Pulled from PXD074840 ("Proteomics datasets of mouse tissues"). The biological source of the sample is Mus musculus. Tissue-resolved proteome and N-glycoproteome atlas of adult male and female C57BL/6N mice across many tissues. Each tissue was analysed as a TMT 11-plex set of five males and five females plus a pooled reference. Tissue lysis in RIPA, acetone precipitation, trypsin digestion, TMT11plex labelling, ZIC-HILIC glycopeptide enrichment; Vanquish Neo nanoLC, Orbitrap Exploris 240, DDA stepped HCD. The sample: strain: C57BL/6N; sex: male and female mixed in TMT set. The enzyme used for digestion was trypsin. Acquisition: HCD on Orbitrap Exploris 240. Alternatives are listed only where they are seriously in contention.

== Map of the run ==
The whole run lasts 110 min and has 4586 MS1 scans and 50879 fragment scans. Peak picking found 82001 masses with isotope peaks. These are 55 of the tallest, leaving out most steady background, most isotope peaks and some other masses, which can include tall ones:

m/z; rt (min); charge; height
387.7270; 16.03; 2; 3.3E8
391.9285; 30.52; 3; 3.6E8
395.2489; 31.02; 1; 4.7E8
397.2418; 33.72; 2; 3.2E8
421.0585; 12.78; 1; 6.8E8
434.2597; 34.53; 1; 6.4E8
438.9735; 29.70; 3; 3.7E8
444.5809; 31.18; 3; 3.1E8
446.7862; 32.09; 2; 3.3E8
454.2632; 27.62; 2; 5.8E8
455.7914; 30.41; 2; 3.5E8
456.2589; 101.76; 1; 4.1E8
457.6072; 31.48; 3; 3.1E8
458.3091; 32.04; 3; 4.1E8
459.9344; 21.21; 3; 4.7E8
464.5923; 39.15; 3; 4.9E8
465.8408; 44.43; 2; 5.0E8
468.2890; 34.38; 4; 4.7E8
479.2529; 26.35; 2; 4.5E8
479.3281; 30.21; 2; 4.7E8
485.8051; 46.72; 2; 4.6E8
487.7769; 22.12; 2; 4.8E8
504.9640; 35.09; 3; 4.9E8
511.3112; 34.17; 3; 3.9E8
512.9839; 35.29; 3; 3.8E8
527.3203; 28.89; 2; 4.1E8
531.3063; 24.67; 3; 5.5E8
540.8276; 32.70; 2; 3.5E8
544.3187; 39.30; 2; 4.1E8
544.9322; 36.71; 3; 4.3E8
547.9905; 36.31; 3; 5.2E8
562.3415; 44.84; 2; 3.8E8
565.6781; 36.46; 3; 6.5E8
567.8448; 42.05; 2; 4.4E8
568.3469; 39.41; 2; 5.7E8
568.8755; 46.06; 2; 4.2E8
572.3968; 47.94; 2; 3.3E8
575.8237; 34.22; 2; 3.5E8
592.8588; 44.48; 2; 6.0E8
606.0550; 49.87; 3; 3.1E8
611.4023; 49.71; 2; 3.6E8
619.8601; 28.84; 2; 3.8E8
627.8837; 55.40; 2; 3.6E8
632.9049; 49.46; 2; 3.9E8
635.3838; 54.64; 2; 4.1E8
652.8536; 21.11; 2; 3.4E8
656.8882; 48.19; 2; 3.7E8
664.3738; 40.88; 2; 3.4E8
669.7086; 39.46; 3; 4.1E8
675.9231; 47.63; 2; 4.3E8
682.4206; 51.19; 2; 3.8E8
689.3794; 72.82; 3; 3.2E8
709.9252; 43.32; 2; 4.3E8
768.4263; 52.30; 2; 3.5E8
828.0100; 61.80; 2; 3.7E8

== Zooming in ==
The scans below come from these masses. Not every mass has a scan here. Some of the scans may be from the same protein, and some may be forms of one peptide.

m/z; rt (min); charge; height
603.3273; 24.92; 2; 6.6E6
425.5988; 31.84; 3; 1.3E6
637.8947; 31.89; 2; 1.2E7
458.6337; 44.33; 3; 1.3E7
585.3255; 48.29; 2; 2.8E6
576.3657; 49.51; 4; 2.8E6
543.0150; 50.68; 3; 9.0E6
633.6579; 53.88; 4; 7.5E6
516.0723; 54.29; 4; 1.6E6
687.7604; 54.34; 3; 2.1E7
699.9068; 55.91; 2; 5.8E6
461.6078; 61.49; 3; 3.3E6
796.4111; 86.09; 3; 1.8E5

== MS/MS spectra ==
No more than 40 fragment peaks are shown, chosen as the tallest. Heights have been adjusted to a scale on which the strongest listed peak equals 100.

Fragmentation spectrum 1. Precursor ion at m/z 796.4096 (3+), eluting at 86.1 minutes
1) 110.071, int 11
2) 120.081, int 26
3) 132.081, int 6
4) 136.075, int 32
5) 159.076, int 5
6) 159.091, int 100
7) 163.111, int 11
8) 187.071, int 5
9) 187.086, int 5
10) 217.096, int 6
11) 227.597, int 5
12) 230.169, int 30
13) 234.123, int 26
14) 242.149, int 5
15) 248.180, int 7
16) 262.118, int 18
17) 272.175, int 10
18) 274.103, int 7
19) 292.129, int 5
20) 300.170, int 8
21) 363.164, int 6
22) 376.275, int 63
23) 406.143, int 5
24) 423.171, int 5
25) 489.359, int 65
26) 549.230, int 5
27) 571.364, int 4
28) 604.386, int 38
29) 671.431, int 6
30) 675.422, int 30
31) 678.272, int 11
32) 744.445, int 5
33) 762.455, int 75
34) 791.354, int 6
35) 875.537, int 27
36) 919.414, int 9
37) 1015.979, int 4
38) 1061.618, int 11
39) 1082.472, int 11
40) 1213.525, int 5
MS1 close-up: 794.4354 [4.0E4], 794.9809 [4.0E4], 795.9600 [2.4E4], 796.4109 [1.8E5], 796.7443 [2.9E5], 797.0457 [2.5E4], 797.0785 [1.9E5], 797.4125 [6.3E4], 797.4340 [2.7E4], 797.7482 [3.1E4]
Candidate: NFTGEEIQYMLWLSADLK[+229.1629]
How sure: 99%
Source protein: Ornithine transcarbamylase, mitochondrial (Otc, P11725)
Fragment matches:
1) 110.071, int 11 (?)
2) 120.081, int 26 (imm. F)
3) 132.081, int 6 (?)
4) 136.075, int 32 (imm. Y)
5) 159.076, int 5 (internal TG)
6) 159.091, int 100 (imm. W)
7) 163.111, int 11 (?)
8) 187.071, int 5 (internal GE)
9) 187.086, int 5 (?)
10) 217.096, int 6 (?)
11) 227.597, int 5 (?)
12) 230.169, int 30 (tag ion)
13) 234.123, int 26 (a2)
14) 242.149, int 5 (internal IQ)
15) 248.180, int 7 (?)
16) 262.118, int 18 (b2)
17) 272.175, int 10 (internal LW-CO)
18) 274.103, int 7 (internal SAD)
19) 292.129, int 5 (internal QY)
20) 300.170, int 8 (internal LW)
21) 363.164, int 6 (b3)
22) 376.275, int 63 (y1)
23) 406.143, int 5 (?)
24) 423.171, int 5 (internal QYM)
25) 489.359, int 65 (y2)
26) 549.230, int 5 (b5)
27) 571.364, int 4 (?)
28) 604.386, int 38 (y3)
29) 671.431, int 6 (?)
30) 675.422, int 30 (y4)
31) 678.272, int 11 (b6)
32) 744.445, int 5 (y5-H2O)
33) 762.455, int 75 (y5)
34) 791.354, int 6 (b7)
35) 875.537, int 27 (y6)
36) 919.414, int 9 (b8)
37) 1015.979, int 4 (?)
38) 1061.618, int 11 (y7)
39) 1082.472, int 11 (b9)
40) 1213.525, int 5 (b10)

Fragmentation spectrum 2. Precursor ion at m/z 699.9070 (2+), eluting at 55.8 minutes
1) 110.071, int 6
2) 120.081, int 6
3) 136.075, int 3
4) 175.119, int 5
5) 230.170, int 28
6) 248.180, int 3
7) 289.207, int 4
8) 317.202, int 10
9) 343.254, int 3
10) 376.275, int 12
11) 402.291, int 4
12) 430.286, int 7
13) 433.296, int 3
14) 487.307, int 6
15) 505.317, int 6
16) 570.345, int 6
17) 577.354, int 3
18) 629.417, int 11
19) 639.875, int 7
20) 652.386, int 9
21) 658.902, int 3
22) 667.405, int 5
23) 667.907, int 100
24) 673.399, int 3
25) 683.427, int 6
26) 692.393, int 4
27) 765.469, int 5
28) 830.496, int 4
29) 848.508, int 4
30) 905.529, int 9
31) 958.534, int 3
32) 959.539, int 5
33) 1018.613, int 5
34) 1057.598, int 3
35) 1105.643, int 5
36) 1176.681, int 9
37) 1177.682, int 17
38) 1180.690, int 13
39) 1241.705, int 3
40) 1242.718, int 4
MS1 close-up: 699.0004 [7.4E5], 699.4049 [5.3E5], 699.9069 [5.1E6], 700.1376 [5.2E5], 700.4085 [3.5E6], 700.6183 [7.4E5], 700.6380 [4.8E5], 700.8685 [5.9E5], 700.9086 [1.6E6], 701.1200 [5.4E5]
Candidate: [+229.1629]-SLGM[+15.9949]IFEK[+229.1629]
How sure: 99%
Source protein: Ornithine transcarbamylase, mitochondrial (Otc, P11725)
Fragment matches:
1) 110.071, int 6 (?)
2) 120.081, int 6 (imm. F)
3) 136.075, int 3 (?)
4) 175.119, int 5 (?)
5) 230.170, int 28 (tag ion)
6) 248.180, int 3 (?)
7) 289.207, int 4 (a1)
8) 317.202, int 10 (b1)
9) 343.254, int 3 (?)
10) 376.275, int 12 (y1)
11) 402.291, int 4 (a2)
12) 430.286, int 7 (b2)
13) 433.296, int 3 (?)
14) 487.307, int 6 (b3)
15) 505.317, int 6 (y2)
16) 570.345, int 6 (b4-CH4SO)
17) 577.354, int 3 (?)
18) 629.417, int 11 (?)
19) 639.875, int 7 (?)
20) 652.386, int 9 (y3)
21) 658.902, int 3 (?)
22) 667.405, int 5 (?)
23) 667.907, int 100 (prec-CH4SO^2)
24) 673.399, int 3 (?)
25) 683.427, int 6 (b5-CH4SO)
26) 692.393, int 4 (?)
27) 765.469, int 5 (y4)
28) 830.496, int 4 (b6-CH4SO)
29) 848.508, int 4 (y5-CH4SO)
30) 905.529, int 9 (y6-CH4SO)
31) 958.534, int 3 (?)
32) 959.539, int 5 (b7-CH4SO)
33) 1018.613, int 5 (y7-CH4SO)
34) 1057.598, int 3 (?)
35) 1105.643, int 5 (?)
36) 1176.681, int 9 (?)
37) 1177.682, int 17 (?)
38) 1180.690, int 13 (?)
39) 1241.705, int 3 (?)
40) 1242.718, int 4 (?)

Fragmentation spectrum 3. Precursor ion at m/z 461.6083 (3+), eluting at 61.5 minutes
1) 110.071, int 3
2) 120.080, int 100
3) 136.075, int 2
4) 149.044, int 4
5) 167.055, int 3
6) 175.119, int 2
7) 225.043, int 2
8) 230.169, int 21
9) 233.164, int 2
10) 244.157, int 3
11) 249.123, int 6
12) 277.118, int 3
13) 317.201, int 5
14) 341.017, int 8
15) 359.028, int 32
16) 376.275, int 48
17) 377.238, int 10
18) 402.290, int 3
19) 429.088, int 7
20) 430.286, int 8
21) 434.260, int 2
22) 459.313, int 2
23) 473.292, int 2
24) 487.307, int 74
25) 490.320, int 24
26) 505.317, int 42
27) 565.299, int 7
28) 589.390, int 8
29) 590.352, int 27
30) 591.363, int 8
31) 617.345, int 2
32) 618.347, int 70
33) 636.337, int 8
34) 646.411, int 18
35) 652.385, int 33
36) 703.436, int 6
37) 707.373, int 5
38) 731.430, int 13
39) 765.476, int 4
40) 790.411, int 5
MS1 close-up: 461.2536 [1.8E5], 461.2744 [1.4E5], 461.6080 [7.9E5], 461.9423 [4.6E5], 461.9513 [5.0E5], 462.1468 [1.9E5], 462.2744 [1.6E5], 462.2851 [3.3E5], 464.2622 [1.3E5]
Against scan 2, this peptide measures about 16.00 Da lighter. Shared peaks include that scan's b1, b2, b3, y1, y2, y3 and y4.
Candidate: [+229.1629]-SLGMIFEK[+229.1629]
How sure: 99%
Source protein: Ornithine transcarbamylase, mitochondrial (Otc, P11725)
Fragment matches:
1) 110.071, int 3 (?)
2) 120.080, int 100 (imm. F)
3) 136.075, int 2 (?)
4) 149.044, int 4 (?)
5) 167.055, int 3 (?)
6) 175.119, int 2 (?)
7) 225.043, int 2 (?)
8) 230.169, int 21 (tag ion)
9) 233.164, int 2 (?)
10) 244.157, int 3 (y2-H2O^2)
11) 249.123, int 6 (internal FE-CO)
12) 277.118, int 3 (internal FE)
13) 317.201, int 5 (b1)
14) 341.017, int 8 (?)
15) 359.028, int 32 (?)
16) 376.275, int 48 (y1)
17) 377.238, int 10 (?)
18) 402.290, int 3 (a2)
19) 429.088, int 7 (?)
20) 430.286, int 8 (b2)
21) 434.260, int 2 (?)
22) 459.313, int 2 (a3)
23) 473.292, int 2 (?)
24) 487.307, int 74 (b3)
25) 490.320, int 24 (?)
26) 505.317, int 42 (y2)
27) 565.299, int 7 (?)
28) 589.390, int 8 (?)
29) 590.352, int 27 (a4)
30) 591.363, int 8 (?)
31) 617.345, int 2 (?)
32) 618.347, int 70 (b4)
33) 636.337, int 8 (?)
34) 646.411, int 18 (?)
35) 652.385, int 33 (y3)
36) 703.436, int 6 (a5)
37) 707.373, int 5 (?)
38) 731.430, int 13 (b5)
39) 765.476, int 4 (y4)
40) 790.411, int 5 (?)

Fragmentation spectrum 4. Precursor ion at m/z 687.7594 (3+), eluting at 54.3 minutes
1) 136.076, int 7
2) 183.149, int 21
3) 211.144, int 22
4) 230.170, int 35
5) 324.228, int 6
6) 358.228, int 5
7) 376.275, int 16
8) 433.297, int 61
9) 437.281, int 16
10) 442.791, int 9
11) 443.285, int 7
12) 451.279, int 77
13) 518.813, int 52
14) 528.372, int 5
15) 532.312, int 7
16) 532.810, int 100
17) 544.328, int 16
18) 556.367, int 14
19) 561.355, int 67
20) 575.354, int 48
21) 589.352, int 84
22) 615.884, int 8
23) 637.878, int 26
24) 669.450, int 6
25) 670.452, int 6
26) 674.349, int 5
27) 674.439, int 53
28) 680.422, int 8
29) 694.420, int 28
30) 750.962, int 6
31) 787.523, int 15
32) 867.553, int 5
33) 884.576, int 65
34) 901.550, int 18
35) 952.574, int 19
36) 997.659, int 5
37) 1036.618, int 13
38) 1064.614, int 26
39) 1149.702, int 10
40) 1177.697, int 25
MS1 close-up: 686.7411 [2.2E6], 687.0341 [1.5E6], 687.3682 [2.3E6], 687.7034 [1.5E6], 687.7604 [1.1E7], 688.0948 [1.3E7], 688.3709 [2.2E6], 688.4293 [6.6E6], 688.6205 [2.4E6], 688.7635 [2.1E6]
Candidate: [+229.1629]-QK[+229.1629]GEYLPLLQGK[+229.1629]
How sure: 99%
Source protein: Ornithine transcarbamylase, mitochondrial (Otc, P11725)
Fragment matches:
1) 136.076, int 7 (imm. Y)
2) 183.149, int 21 (internal LP-CO)
3) 211.144, int 22 (internal LP)
4) 230.170, int 35 (tag ion)
5) 324.228, int 6 (internal LPL)
6) 358.228, int 5 (b1)
7) 376.275, int 16 (y1)
8) 433.297, int 61 (y2)
9) 437.281, int 16 (?)
10) 442.791, int 9 (y6^2)
11) 443.285, int 7 (?)
12) 451.279, int 77 (b4^2)
13) 518.813, int 52 (?)
14) 528.372, int 5 (?)
15) 532.312, int 7 (?)
16) 532.810, int 100 (b5^2)
17) 544.328, int 16 (y3-NH3)
18) 556.367, int 14 (?)
19) 561.355, int 67 (y3)
20) 575.354, int 48 (?)
21) 589.352, int 84 (b6^2)
22) 615.884, int 8 (?)
23) 637.878, int 26 (b7^2)
24) 669.450, int 6 (?)
25) 670.452, int 6 (?)
26) 674.349, int 5 (?)
27) 674.439, int 53 (y4)
28) 680.422, int 8 (?)
29) 694.420, int 28 (b8^2)
30) 750.962, int 6 (b9^2)
31) 787.523, int 15 (y5)
32) 867.553, int 5 (y6-NH3)
33) 884.576, int 65 (y6)
34) 901.550, int 18 (b4)
35) 952.574, int 19 (?)
36) 997.659, int 5 (y7)
37) 1036.618, int 13 (a5)
38) 1064.614, int 26 (b5)
39) 1149.702, int 10 (a6)
40) 1177.697, int 25 (b6)

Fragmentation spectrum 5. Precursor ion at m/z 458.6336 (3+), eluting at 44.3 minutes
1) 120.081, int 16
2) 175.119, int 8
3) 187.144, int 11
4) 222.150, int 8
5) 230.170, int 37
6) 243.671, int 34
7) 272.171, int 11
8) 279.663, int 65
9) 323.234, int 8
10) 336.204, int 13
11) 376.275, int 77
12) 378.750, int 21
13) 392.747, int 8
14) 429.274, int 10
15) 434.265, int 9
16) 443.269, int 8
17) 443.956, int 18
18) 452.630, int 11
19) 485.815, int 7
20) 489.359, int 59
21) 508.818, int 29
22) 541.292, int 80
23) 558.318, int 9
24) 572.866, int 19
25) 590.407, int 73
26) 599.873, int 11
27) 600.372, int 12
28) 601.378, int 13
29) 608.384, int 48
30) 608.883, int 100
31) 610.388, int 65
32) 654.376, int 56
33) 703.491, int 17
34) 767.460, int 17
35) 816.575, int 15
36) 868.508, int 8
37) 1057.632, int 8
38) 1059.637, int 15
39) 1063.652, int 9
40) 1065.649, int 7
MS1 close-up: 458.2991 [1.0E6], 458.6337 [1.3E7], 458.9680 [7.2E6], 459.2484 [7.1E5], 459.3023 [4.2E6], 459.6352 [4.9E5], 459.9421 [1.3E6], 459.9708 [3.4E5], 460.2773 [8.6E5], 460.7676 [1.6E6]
Candidate: [+229.1629]-GRDLLTLK[+229.1629]
How sure: 99%
Source protein: Ornithine transcarbamylase, mitochondrial (Otc, P11725)
Fragment matches:
1) 120.081, int 16 (?)
2) 175.119, int 8 (?)
3) 187.144, int 11 (?)
4) 222.150, int 8 (b2^2)
5) 230.170, int 37 (tag ion)
6) 243.671, int 34 (?)
7) 272.171, int 11 (?)
8) 279.663, int 65 (b3^2)
9) 323.234, int 8 (?)
10) 336.204, int 13 (b4^2)
11) 376.275, int 77 (y1)
12) 378.750, int 21 (?)
13) 392.747, int 8 (b5^2)
14) 429.274, int 10 (?)
15) 434.265, int 9 (b6-H2O^2)
16) 443.269, int 8 (b6^2)
17) 443.956, int 18 (?)
18) 452.630, int 11 (prec-H2O^3)
19) 485.815, int 7 (?)
20) 489.359, int 59 (y2)
21) 508.818, int 29 (?)
22) 541.292, int 80 (b3-NH3)
23) 558.318, int 9 (b3)
24) 572.866, int 19 (?)
25) 590.407, int 73 (y3)
26) 599.873, int 11 (?)
27) 600.372, int 12 (?)
28) 601.378, int 13 (?)
29) 608.384, int 48 (?)
30) 608.883, int 100 (?)
31) 610.388, int 65 (?)
32) 654.376, int 56 (b4-NH3)
33) 703.491, int 17 (y4)
34) 767.460, int 17 (b5-NH3)
35) 816.575, int 15 (y5)
36) 868.508, int 8 (b6-NH3)
37) 1057.632, int 8 (?)
38) 1059.637, int 15 (?)
39) 1063.652, int 9 (?)
40) 1065.649, int 7 (?)

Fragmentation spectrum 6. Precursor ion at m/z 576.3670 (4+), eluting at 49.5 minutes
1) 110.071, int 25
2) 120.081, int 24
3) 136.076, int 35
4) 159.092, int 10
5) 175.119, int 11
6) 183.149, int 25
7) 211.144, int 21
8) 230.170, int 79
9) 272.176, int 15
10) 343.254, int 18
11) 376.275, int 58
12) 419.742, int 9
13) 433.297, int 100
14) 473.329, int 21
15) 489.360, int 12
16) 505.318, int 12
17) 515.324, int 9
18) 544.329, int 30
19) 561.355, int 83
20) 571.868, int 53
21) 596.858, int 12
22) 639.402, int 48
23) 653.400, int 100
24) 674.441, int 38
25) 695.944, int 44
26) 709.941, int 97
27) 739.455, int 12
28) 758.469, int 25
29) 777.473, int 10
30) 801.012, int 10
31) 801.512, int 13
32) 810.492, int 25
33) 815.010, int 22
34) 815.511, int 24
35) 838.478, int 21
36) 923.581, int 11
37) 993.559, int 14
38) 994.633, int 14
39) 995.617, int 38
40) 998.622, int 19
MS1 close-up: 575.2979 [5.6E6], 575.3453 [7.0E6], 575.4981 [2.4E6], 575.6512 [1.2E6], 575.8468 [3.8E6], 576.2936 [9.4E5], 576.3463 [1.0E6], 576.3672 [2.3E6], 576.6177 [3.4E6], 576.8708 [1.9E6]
Against scan 4, this peptide measures about 241.18 Da heavier. The peaks in common include scan 4's y1, y2, y3 and y4. Moved by the same mass, divided by the ion's charge: that scan's b4^2 to 571.868 (b6^2 here), b5^2 to 653.400 (b7^2 here), b6^2 to 709.941 (b8^2 here), b7^2 to 758.469 (b9^2 here), b8^2 to 815.010 (b10^2 here).
Candidate: IK[+229.1629]QK[+229.1629]GEYLPLLQGK[+229.1629]
How sure: 99%
Source protein: Ornithine transcarbamylase, mitochondrial (Otc, P11725)
Fragment matches:
1) 110.071, int 25 (?)
2) 120.081, int 24 (?)
3) 136.076, int 35 (imm. Y)
4) 159.092, int 10 (?)
5) 175.119, int 11 (?)
6) 183.149, int 25 (internal LP-CO)
7) 211.144, int 21 (internal LP)
8) 230.170, int 79 (tag ion)
9) 272.176, int 15 (?)
10) 343.254, int 18 (?)
11) 376.275, int 58 (y1)
12) 419.742, int 9 (?)
13) 433.297, int 100 (y2)
14) 473.329, int 21 (?)
15) 489.360, int 12 (?)
16) 505.318, int 12 (?)
17) 515.324, int 9 (?)
18) 544.329, int 30 (y3-NH3)
19) 561.355, int 83 (y3)
20) 571.868, int 53 (b6^2)
21) 596.858, int 12 (?)
22) 639.402, int 48 (?)
23) 653.400, int 100 (b7^2)
24) 674.441, int 38 (y4)
25) 695.944, int 44 (?)
26) 709.941, int 97 (b8^2)
27) 739.455, int 12 (?)
28) 758.469, int 25 (b9^2)
29) 777.473, int 10 (?)
30) 801.012, int 10 (?)
31) 801.512, int 13 (?)
32) 810.492, int 25 (?)
33) 815.010, int 22 (b10^2)
34) 815.511, int 24 (b10^2 13C)
35) 838.478, int 21 (?)
36) 923.581, int 11 (?)
37) 993.559, int 14 (?)
38) 994.633, int 14 (?)
39) 995.617, int 38 (?)
40) 998.622, int 19 (?)

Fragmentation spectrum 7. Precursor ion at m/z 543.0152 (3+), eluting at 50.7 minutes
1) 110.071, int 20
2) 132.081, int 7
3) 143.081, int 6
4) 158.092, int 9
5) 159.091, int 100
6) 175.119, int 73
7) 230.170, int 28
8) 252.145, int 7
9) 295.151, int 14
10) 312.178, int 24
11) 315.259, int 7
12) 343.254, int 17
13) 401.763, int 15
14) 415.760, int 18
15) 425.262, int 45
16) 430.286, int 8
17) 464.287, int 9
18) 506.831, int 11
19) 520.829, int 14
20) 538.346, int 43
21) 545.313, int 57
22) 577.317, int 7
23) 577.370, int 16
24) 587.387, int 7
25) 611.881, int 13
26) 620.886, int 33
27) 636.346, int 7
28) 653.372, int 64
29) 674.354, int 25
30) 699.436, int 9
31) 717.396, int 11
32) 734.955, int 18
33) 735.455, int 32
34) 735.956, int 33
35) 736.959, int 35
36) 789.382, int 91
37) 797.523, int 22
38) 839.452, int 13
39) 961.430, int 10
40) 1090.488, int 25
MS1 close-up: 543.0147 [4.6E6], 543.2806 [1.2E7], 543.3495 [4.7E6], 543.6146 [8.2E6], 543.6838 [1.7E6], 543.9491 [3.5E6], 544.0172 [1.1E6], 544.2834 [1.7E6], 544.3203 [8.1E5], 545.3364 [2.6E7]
Candidate: [+229.1629]-NK[+229.1629]EPILSVLR
How sure: 99%
Source protein: Methyltransferase-like 26 (Mettl26, Q9DCS2)
Fragment matches:
1) 110.071, int 20 (?)
2) 132.081, int 7 (?)
3) 143.081, int 6 (?)
4) 158.092, int 9 (y1-NH3)
5) 159.091, int 100 (?)
6) 175.119, int 73 (y1)
7) 230.170, int 28 (tag ion)
8) 252.145, int 7 (?)
9) 295.151, int 14 (?)
10) 312.178, int 24 (?)
11) 315.259, int 7 (?)
12) 343.254, int 17 (?)
13) 401.763, int 15 (?)
14) 415.760, int 18 (b3^2)
15) 425.262, int 45 (?)
16) 430.286, int 8 (?)
17) 464.287, int 9 (b4^2)
18) 506.831, int 11 (?)
19) 520.829, int 14 (b5^2)
20) 538.346, int 43 (?)
21) 545.313, int 57 (?)
22) 577.317, int 7 (?)
23) 577.370, int 16 (b6^2)
24) 587.387, int 7 (y5)
25) 611.881, int 13 (b7-H2O^2)
26) 620.886, int 33 (b7^2)
27) 636.346, int 7 (?)
28) 653.372, int 64 (?)
29) 674.354, int 25 (?)
30) 699.436, int 9 (?)
31) 717.396, int 11 (?)
32) 734.955, int 18 (?)
33) 735.455, int 32 (?)
34) 735.956, int 33 (?)
35) 736.959, int 35 (?)
36) 789.382, int 91 (?)
37) 797.523, int 22 (y7)
38) 839.452, int 13 (?)
39) 961.430, int 10 (?)
40) 1090.488, int 25 (?)
Further peaks fit a co-eluting peptide: [+229.1629]-ISDEDWDIIHR (3+, m/z 543.28): y2 312.178, y3 425.262, b2 430.286, y4 538.346, b3 545.313, y5 653.372, b4 674.354, b5 789.382, y6 839.452, b7 1090.488

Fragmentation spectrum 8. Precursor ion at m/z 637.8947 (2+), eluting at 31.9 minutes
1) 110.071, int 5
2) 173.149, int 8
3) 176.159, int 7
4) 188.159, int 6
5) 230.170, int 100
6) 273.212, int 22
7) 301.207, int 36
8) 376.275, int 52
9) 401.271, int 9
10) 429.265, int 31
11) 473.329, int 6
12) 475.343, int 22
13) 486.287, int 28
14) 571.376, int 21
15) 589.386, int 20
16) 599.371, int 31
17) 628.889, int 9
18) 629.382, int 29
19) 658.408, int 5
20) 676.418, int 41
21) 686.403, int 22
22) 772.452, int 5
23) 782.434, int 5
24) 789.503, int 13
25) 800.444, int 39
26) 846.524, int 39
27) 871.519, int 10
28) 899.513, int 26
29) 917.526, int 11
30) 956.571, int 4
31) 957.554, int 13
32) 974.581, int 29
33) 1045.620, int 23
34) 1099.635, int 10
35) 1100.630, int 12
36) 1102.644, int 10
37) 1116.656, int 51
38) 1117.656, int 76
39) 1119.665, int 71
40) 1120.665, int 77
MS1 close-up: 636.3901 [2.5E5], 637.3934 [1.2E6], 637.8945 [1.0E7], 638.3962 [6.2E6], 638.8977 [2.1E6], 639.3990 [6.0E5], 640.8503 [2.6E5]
Candidate: [+229.1629]-AQGLSNVK[+229.1629]
How sure: 99%
Source protein: Methyltransferase-like 26 (Mettl26, Q9DCS2)
Fragment matches:
1) 110.071, int 5 (?)
2) 173.149, int 8 (?)
3) 176.159, int 7 (?)
4) 188.159, int 6 (?)
5) 230.170, int 100 (tag ion)
6) 273.212, int 22 (a1)
7) 301.207, int 36 (b1)
8) 376.275, int 52 (y1)
9) 401.271, int 9 (a2)
10) 429.265, int 31 (b2)
11) 473.329, int 6 (?)
12) 475.343, int 22 (y2)
13) 486.287, int 28 (b3)
14) 571.376, int 21 (y3-H2O)
15) 589.386, int 20 (y3)
16) 599.371, int 31 (b4)
17) 628.889, int 9 (prec-H2O^2)
18) 629.382, int 29 (prec-NH3^2)
19) 658.408, int 5 (y4-H2O)
20) 676.418, int 41 (y4)
21) 686.403, int 22 (b5)
22) 772.452, int 5 (a6)
23) 782.434, int 5 (b6-H2O)
24) 789.503, int 13 (y5)
25) 800.444, int 39 (b6)
26) 846.524, int 39 (y6)
27) 871.519, int 10 (a7)
28) 899.513, int 26 (b7)
29) 917.526, int 11 (?)
30) 956.571, int 4 (y7-H2O)
31) 957.554, int 13 (y7-NH3)
32) 974.581, int 29 (y7)
33) 1045.620, int 23 (?)
34) 1099.635, int 10 (?)
35) 1100.630, int 12 (?)
36) 1102.644, int 10 (?)
37) 1116.656, int 51 (?)
38) 1117.656, int 76 (?)
39) 1119.665, int 71 (?)
40) 1120.665, int 77 (?)

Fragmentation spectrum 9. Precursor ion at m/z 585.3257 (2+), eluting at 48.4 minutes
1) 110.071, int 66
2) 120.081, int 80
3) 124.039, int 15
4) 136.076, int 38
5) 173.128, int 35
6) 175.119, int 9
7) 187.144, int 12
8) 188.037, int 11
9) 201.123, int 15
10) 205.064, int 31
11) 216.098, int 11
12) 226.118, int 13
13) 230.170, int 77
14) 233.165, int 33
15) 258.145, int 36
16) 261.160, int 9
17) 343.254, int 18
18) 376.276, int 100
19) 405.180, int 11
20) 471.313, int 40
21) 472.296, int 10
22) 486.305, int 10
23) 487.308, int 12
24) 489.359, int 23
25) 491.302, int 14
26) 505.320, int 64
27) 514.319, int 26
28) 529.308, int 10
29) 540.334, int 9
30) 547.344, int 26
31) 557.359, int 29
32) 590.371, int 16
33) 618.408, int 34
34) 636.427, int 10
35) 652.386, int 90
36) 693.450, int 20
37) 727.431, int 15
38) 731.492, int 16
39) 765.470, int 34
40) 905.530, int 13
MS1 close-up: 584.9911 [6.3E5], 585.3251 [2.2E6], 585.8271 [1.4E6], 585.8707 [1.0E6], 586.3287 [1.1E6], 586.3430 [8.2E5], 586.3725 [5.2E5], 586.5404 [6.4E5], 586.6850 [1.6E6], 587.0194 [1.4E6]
Relative to scan 2, this peptide measures about 229.16 Da lighter. Shared peaks include that scan's y1, y2, y3 and y4. Moved by the same mass: that scan's b2 to 201.123, b3 to 258.145.
Candidate: SLGM[+15.9949]IFEK[+229.1629]
How sure: 99%
Source protein: Ornithine transcarbamylase, mitochondrial (Otc, P11725)
Fragment matches:
1) 110.071, int 66 (?)
2) 120.081, int 80 (imm. F)
3) 124.039, int 15 (?)
4) 136.076, int 38 (?)
5) 173.128, int 35 (a2)
6) 175.119, int 9 (?)
7) 187.144, int 12 (?)
8) 188.037, int 11 (?)
9) 201.123, int 15 (b2)
10) 205.064, int 31 (internal GM[+15.9949])
11) 216.098, int 11 (?)
12) 226.118, int 13 (?)
13) 230.170, int 77 (tag ion)
14) 233.165, int 33 (internal IF-CO)
15) 258.145, int 36 (b3)
16) 261.160, int 9 (internal IF)
17) 343.254, int 18 (?)
18) 376.276, int 100 (y1)
19) 405.180, int 11 (b4)
20) 471.313, int 40 (?)
21) 472.296, int 10 (?)
22) 486.305, int 10 (?)
23) 487.308, int 12 (y2-H2O)
24) 489.359, int 23 (?)
25) 491.302, int 14 (?)
26) 505.320, int 64 (y2)
27) 514.319, int 26 (?)
28) 529.308, int 10 (?)
29) 540.334, int 9 (?)
30) 547.344, int 26 (?)
31) 557.359, int 29 (?)
32) 590.371, int 16 (?)
33) 618.408, int 34 (?)
34) 636.427, int 10 (?)
35) 652.386, int 90 (y3)
36) 693.450, int 20 (?)
37) 727.431, int 15 (?)
38) 731.492, int 16 (?)
39) 765.470, int 34 (y4)
40) 905.530, int 13 (y6-CH4SO)

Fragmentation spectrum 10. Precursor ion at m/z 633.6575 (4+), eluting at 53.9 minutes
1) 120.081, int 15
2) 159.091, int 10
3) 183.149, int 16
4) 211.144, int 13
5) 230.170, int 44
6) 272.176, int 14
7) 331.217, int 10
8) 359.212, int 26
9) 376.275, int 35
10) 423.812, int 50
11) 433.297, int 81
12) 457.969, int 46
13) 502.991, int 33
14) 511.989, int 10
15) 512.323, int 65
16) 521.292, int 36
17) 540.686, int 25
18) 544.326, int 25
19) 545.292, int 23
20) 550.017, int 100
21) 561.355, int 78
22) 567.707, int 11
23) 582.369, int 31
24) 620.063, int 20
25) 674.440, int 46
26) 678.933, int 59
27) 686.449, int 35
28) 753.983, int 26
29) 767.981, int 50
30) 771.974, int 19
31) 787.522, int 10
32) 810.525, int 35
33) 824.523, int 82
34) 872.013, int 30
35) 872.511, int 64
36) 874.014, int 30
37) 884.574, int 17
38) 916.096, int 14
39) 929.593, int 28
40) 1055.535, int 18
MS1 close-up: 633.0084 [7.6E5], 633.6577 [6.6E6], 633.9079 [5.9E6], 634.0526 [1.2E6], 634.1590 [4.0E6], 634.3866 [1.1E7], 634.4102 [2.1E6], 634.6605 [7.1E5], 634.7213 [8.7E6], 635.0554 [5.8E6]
Against scan 6, the neutral mass is about 229.16 Da heavier. Recurring here: scan 6's y1, y2, y3 and y4. Moved by the same mass, divided by the ion's charge: scan 6's b6^2 to 686.449, b7^2 to 767.981, b8^2 to 824.523, b10^2 to 929.593.
Candidate: [+229.1629]-IK[+229.1629]QK[+229.1629]GEYLPLLQGK[+229.1629]
How sure: 99%
Source protein: Ornithine transcarbamylase, mitochondrial (Otc, P11725)
Fragment matches:
1) 120.081, int 15 (?)
2) 159.091, int 10 (?)
3) 183.149, int 16 (internal LP-CO)
4) 211.144, int 13 (internal LP)
5) 230.170, int 44 (tag ion)
6) 272.176, int 14 (?)
7) 331.217, int 10 (?)
8) 359.212, int 26 (?)
9) 376.275, int 35 (y1)
10) 423.812, int 50 (?)
11) 433.297, int 81 (y2)
12) 457.969, int 46 (b6^3)
13) 502.991, int 33 (?)
14) 511.989, int 10 (?)
15) 512.323, int 65 (b7^3)
16) 521.292, int 36 (?)
17) 540.686, int 25 (?)
18) 544.326, int 25 (y3-NH3)
19) 545.292, int 23 (?)
20) 550.017, int 100 (b8^3)
21) 561.355, int 78 (y3)
22) 567.707, int 11 (?)
23) 582.369, int 31 (b9^3)
24) 620.063, int 20 (b10^3)
25) 674.440, int 46 (y4)
26) 678.933, int 59 (?)
27) 686.449, int 35 (b6^2)
28) 753.983, int 26 (?)
29) 767.981, int 50 (b7^2)
30) 771.974, int 19 (?)
31) 787.522, int 10 (y5)
32) 810.525, int 35 (?)
33) 824.523, int 82 (b8^2)
34) 872.013, int 30 (?)
35) 872.511, int 64 (?)
36) 874.014, int 30 (?)
37) 884.574, int 17 (y6)
38) 916.096, int 14 (?)
39) 929.593, int 28 (b10^2)
40) 1055.535, int 18 (?)

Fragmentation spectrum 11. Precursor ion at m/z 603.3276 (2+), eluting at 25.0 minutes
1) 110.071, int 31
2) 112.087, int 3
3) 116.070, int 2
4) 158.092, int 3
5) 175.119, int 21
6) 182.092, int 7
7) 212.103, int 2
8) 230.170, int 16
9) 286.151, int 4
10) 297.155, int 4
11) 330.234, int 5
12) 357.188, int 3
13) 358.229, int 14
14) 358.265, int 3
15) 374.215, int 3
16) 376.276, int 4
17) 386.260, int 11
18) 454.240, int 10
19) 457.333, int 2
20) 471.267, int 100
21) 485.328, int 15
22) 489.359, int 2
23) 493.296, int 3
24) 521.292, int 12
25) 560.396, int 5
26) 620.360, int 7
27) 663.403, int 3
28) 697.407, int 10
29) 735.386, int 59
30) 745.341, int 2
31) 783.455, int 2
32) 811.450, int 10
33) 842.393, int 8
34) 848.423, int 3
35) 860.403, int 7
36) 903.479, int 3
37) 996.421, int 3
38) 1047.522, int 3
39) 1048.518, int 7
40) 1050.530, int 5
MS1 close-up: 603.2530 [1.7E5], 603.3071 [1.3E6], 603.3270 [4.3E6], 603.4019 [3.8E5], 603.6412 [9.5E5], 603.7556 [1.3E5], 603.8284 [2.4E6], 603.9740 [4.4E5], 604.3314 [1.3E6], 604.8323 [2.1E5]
Candidate: [+229.1629]-QYVDPAQR
How sure: 99%
Source protein: Methyltransferase-like 26 (Mettl26, Q9DCS2)
Fragment matches:
1) 110.071, int 31 (?)
2) 112.087, int 3 (imm. R-NH3)
3) 116.070, int 2 (?)
4) 158.092, int 3 (y1-NH3)
5) 175.119, int 21 (y1)
6) 182.092, int 7 (?)
7) 212.103, int 2 (?)
8) 230.170, int 16 (tag ion)
9) 286.151, int 4 (y2-NH3)
10) 297.155, int 4 (internal PAQ)
11) 330.234, int 5 (a1)
12) 357.188, int 3 (y3-NH3)
13) 358.229, int 14 (b1)
14) 358.265, int 3 (?)
15) 374.215, int 3 (y3)
16) 376.276, int 4 (?)
17) 386.260, int 11 (?)
18) 454.240, int 10 (y4-NH3)
19) 457.333, int 2 (?)
20) 471.267, int 100 (y4)
21) 485.328, int 15 (?)
22) 489.359, int 2 (?)
23) 493.296, int 3 (a2)
24) 521.292, int 12 (b2)
25) 560.396, int 5 (?)
26) 620.360, int 7 (b3)
27) 663.403, int 3 (?)
28) 697.407, int 10 (?)
29) 735.386, int 59 (b4)
30) 745.341, int 2 (?)
31) 783.455, int 2 (?)
32) 811.450, int 10 (?)
33) 842.393, int 8 (?)
34) 848.423, int 3 (y7)
35) 860.403, int 7 (?)
36) 903.479, int 3 (b6)
37) 996.421, int 3 (?)
38) 1047.522, int 3 (?)
39) 1048.518, int 7 (?)
40) 1050.530, int 5 (?)

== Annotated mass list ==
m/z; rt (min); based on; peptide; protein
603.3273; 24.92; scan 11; [+229.1629]-QYVDPAQR; Mettl26
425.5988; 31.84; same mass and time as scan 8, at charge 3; [+229.1629]-AQGLSNVK[+229.1629]; Mettl26
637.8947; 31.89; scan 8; [+229.1629]-AQGLSNVK[+229.1629]; Mettl26
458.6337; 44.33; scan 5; [+229.1629]-GRDLLTLK[+229.1629]; Otc
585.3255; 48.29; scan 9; SLGM[+15.9949]IFEK[+229.1629]; Otc
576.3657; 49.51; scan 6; IK[+229.1629]QK[+229.1629]GEYLPLLQGK[+229.1629]; Otc
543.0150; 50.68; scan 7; [+229.1629]-NK[+229.1629]EPILSVLR; Mettl26
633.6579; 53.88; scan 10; [+229.1629]-IK[+229.1629]QK[+229.1629]GEYLPLLQGK[+229.1629]; Otc
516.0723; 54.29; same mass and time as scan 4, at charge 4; [+229.1629]-QK[+229.1629]GEYLPLLQGK[+229.1629]; Otc
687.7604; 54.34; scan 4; [+229.1629]-QK[+229.1629]GEYLPLLQGK[+229.1629]; Otc
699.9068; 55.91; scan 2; [+229.1629]-SLGM[+15.9949]IFEK[+229.1629]; Otc
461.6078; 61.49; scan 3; [+229.1629]-SLGMIFEK[+229.1629]; Otc
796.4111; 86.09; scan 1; NFTGEEIQYMLWLSADLK[+229.1629]; Otc

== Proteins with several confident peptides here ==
- Scans 1, 2, 3, 4, 5, 6, 9 and 10: 5 peptides of Ornithine transcarbamylase, mitochondrial (Otc, P11725). These scans cover residues 39-64 and 67-88 of its 354 residues.
- Scans 7, 8 and 11: 3 peptides of Methyltransferase-like 26 (Mettl26, Q9DCS2). These scans cover residues 10-27 and 73-80 of its 204 residues.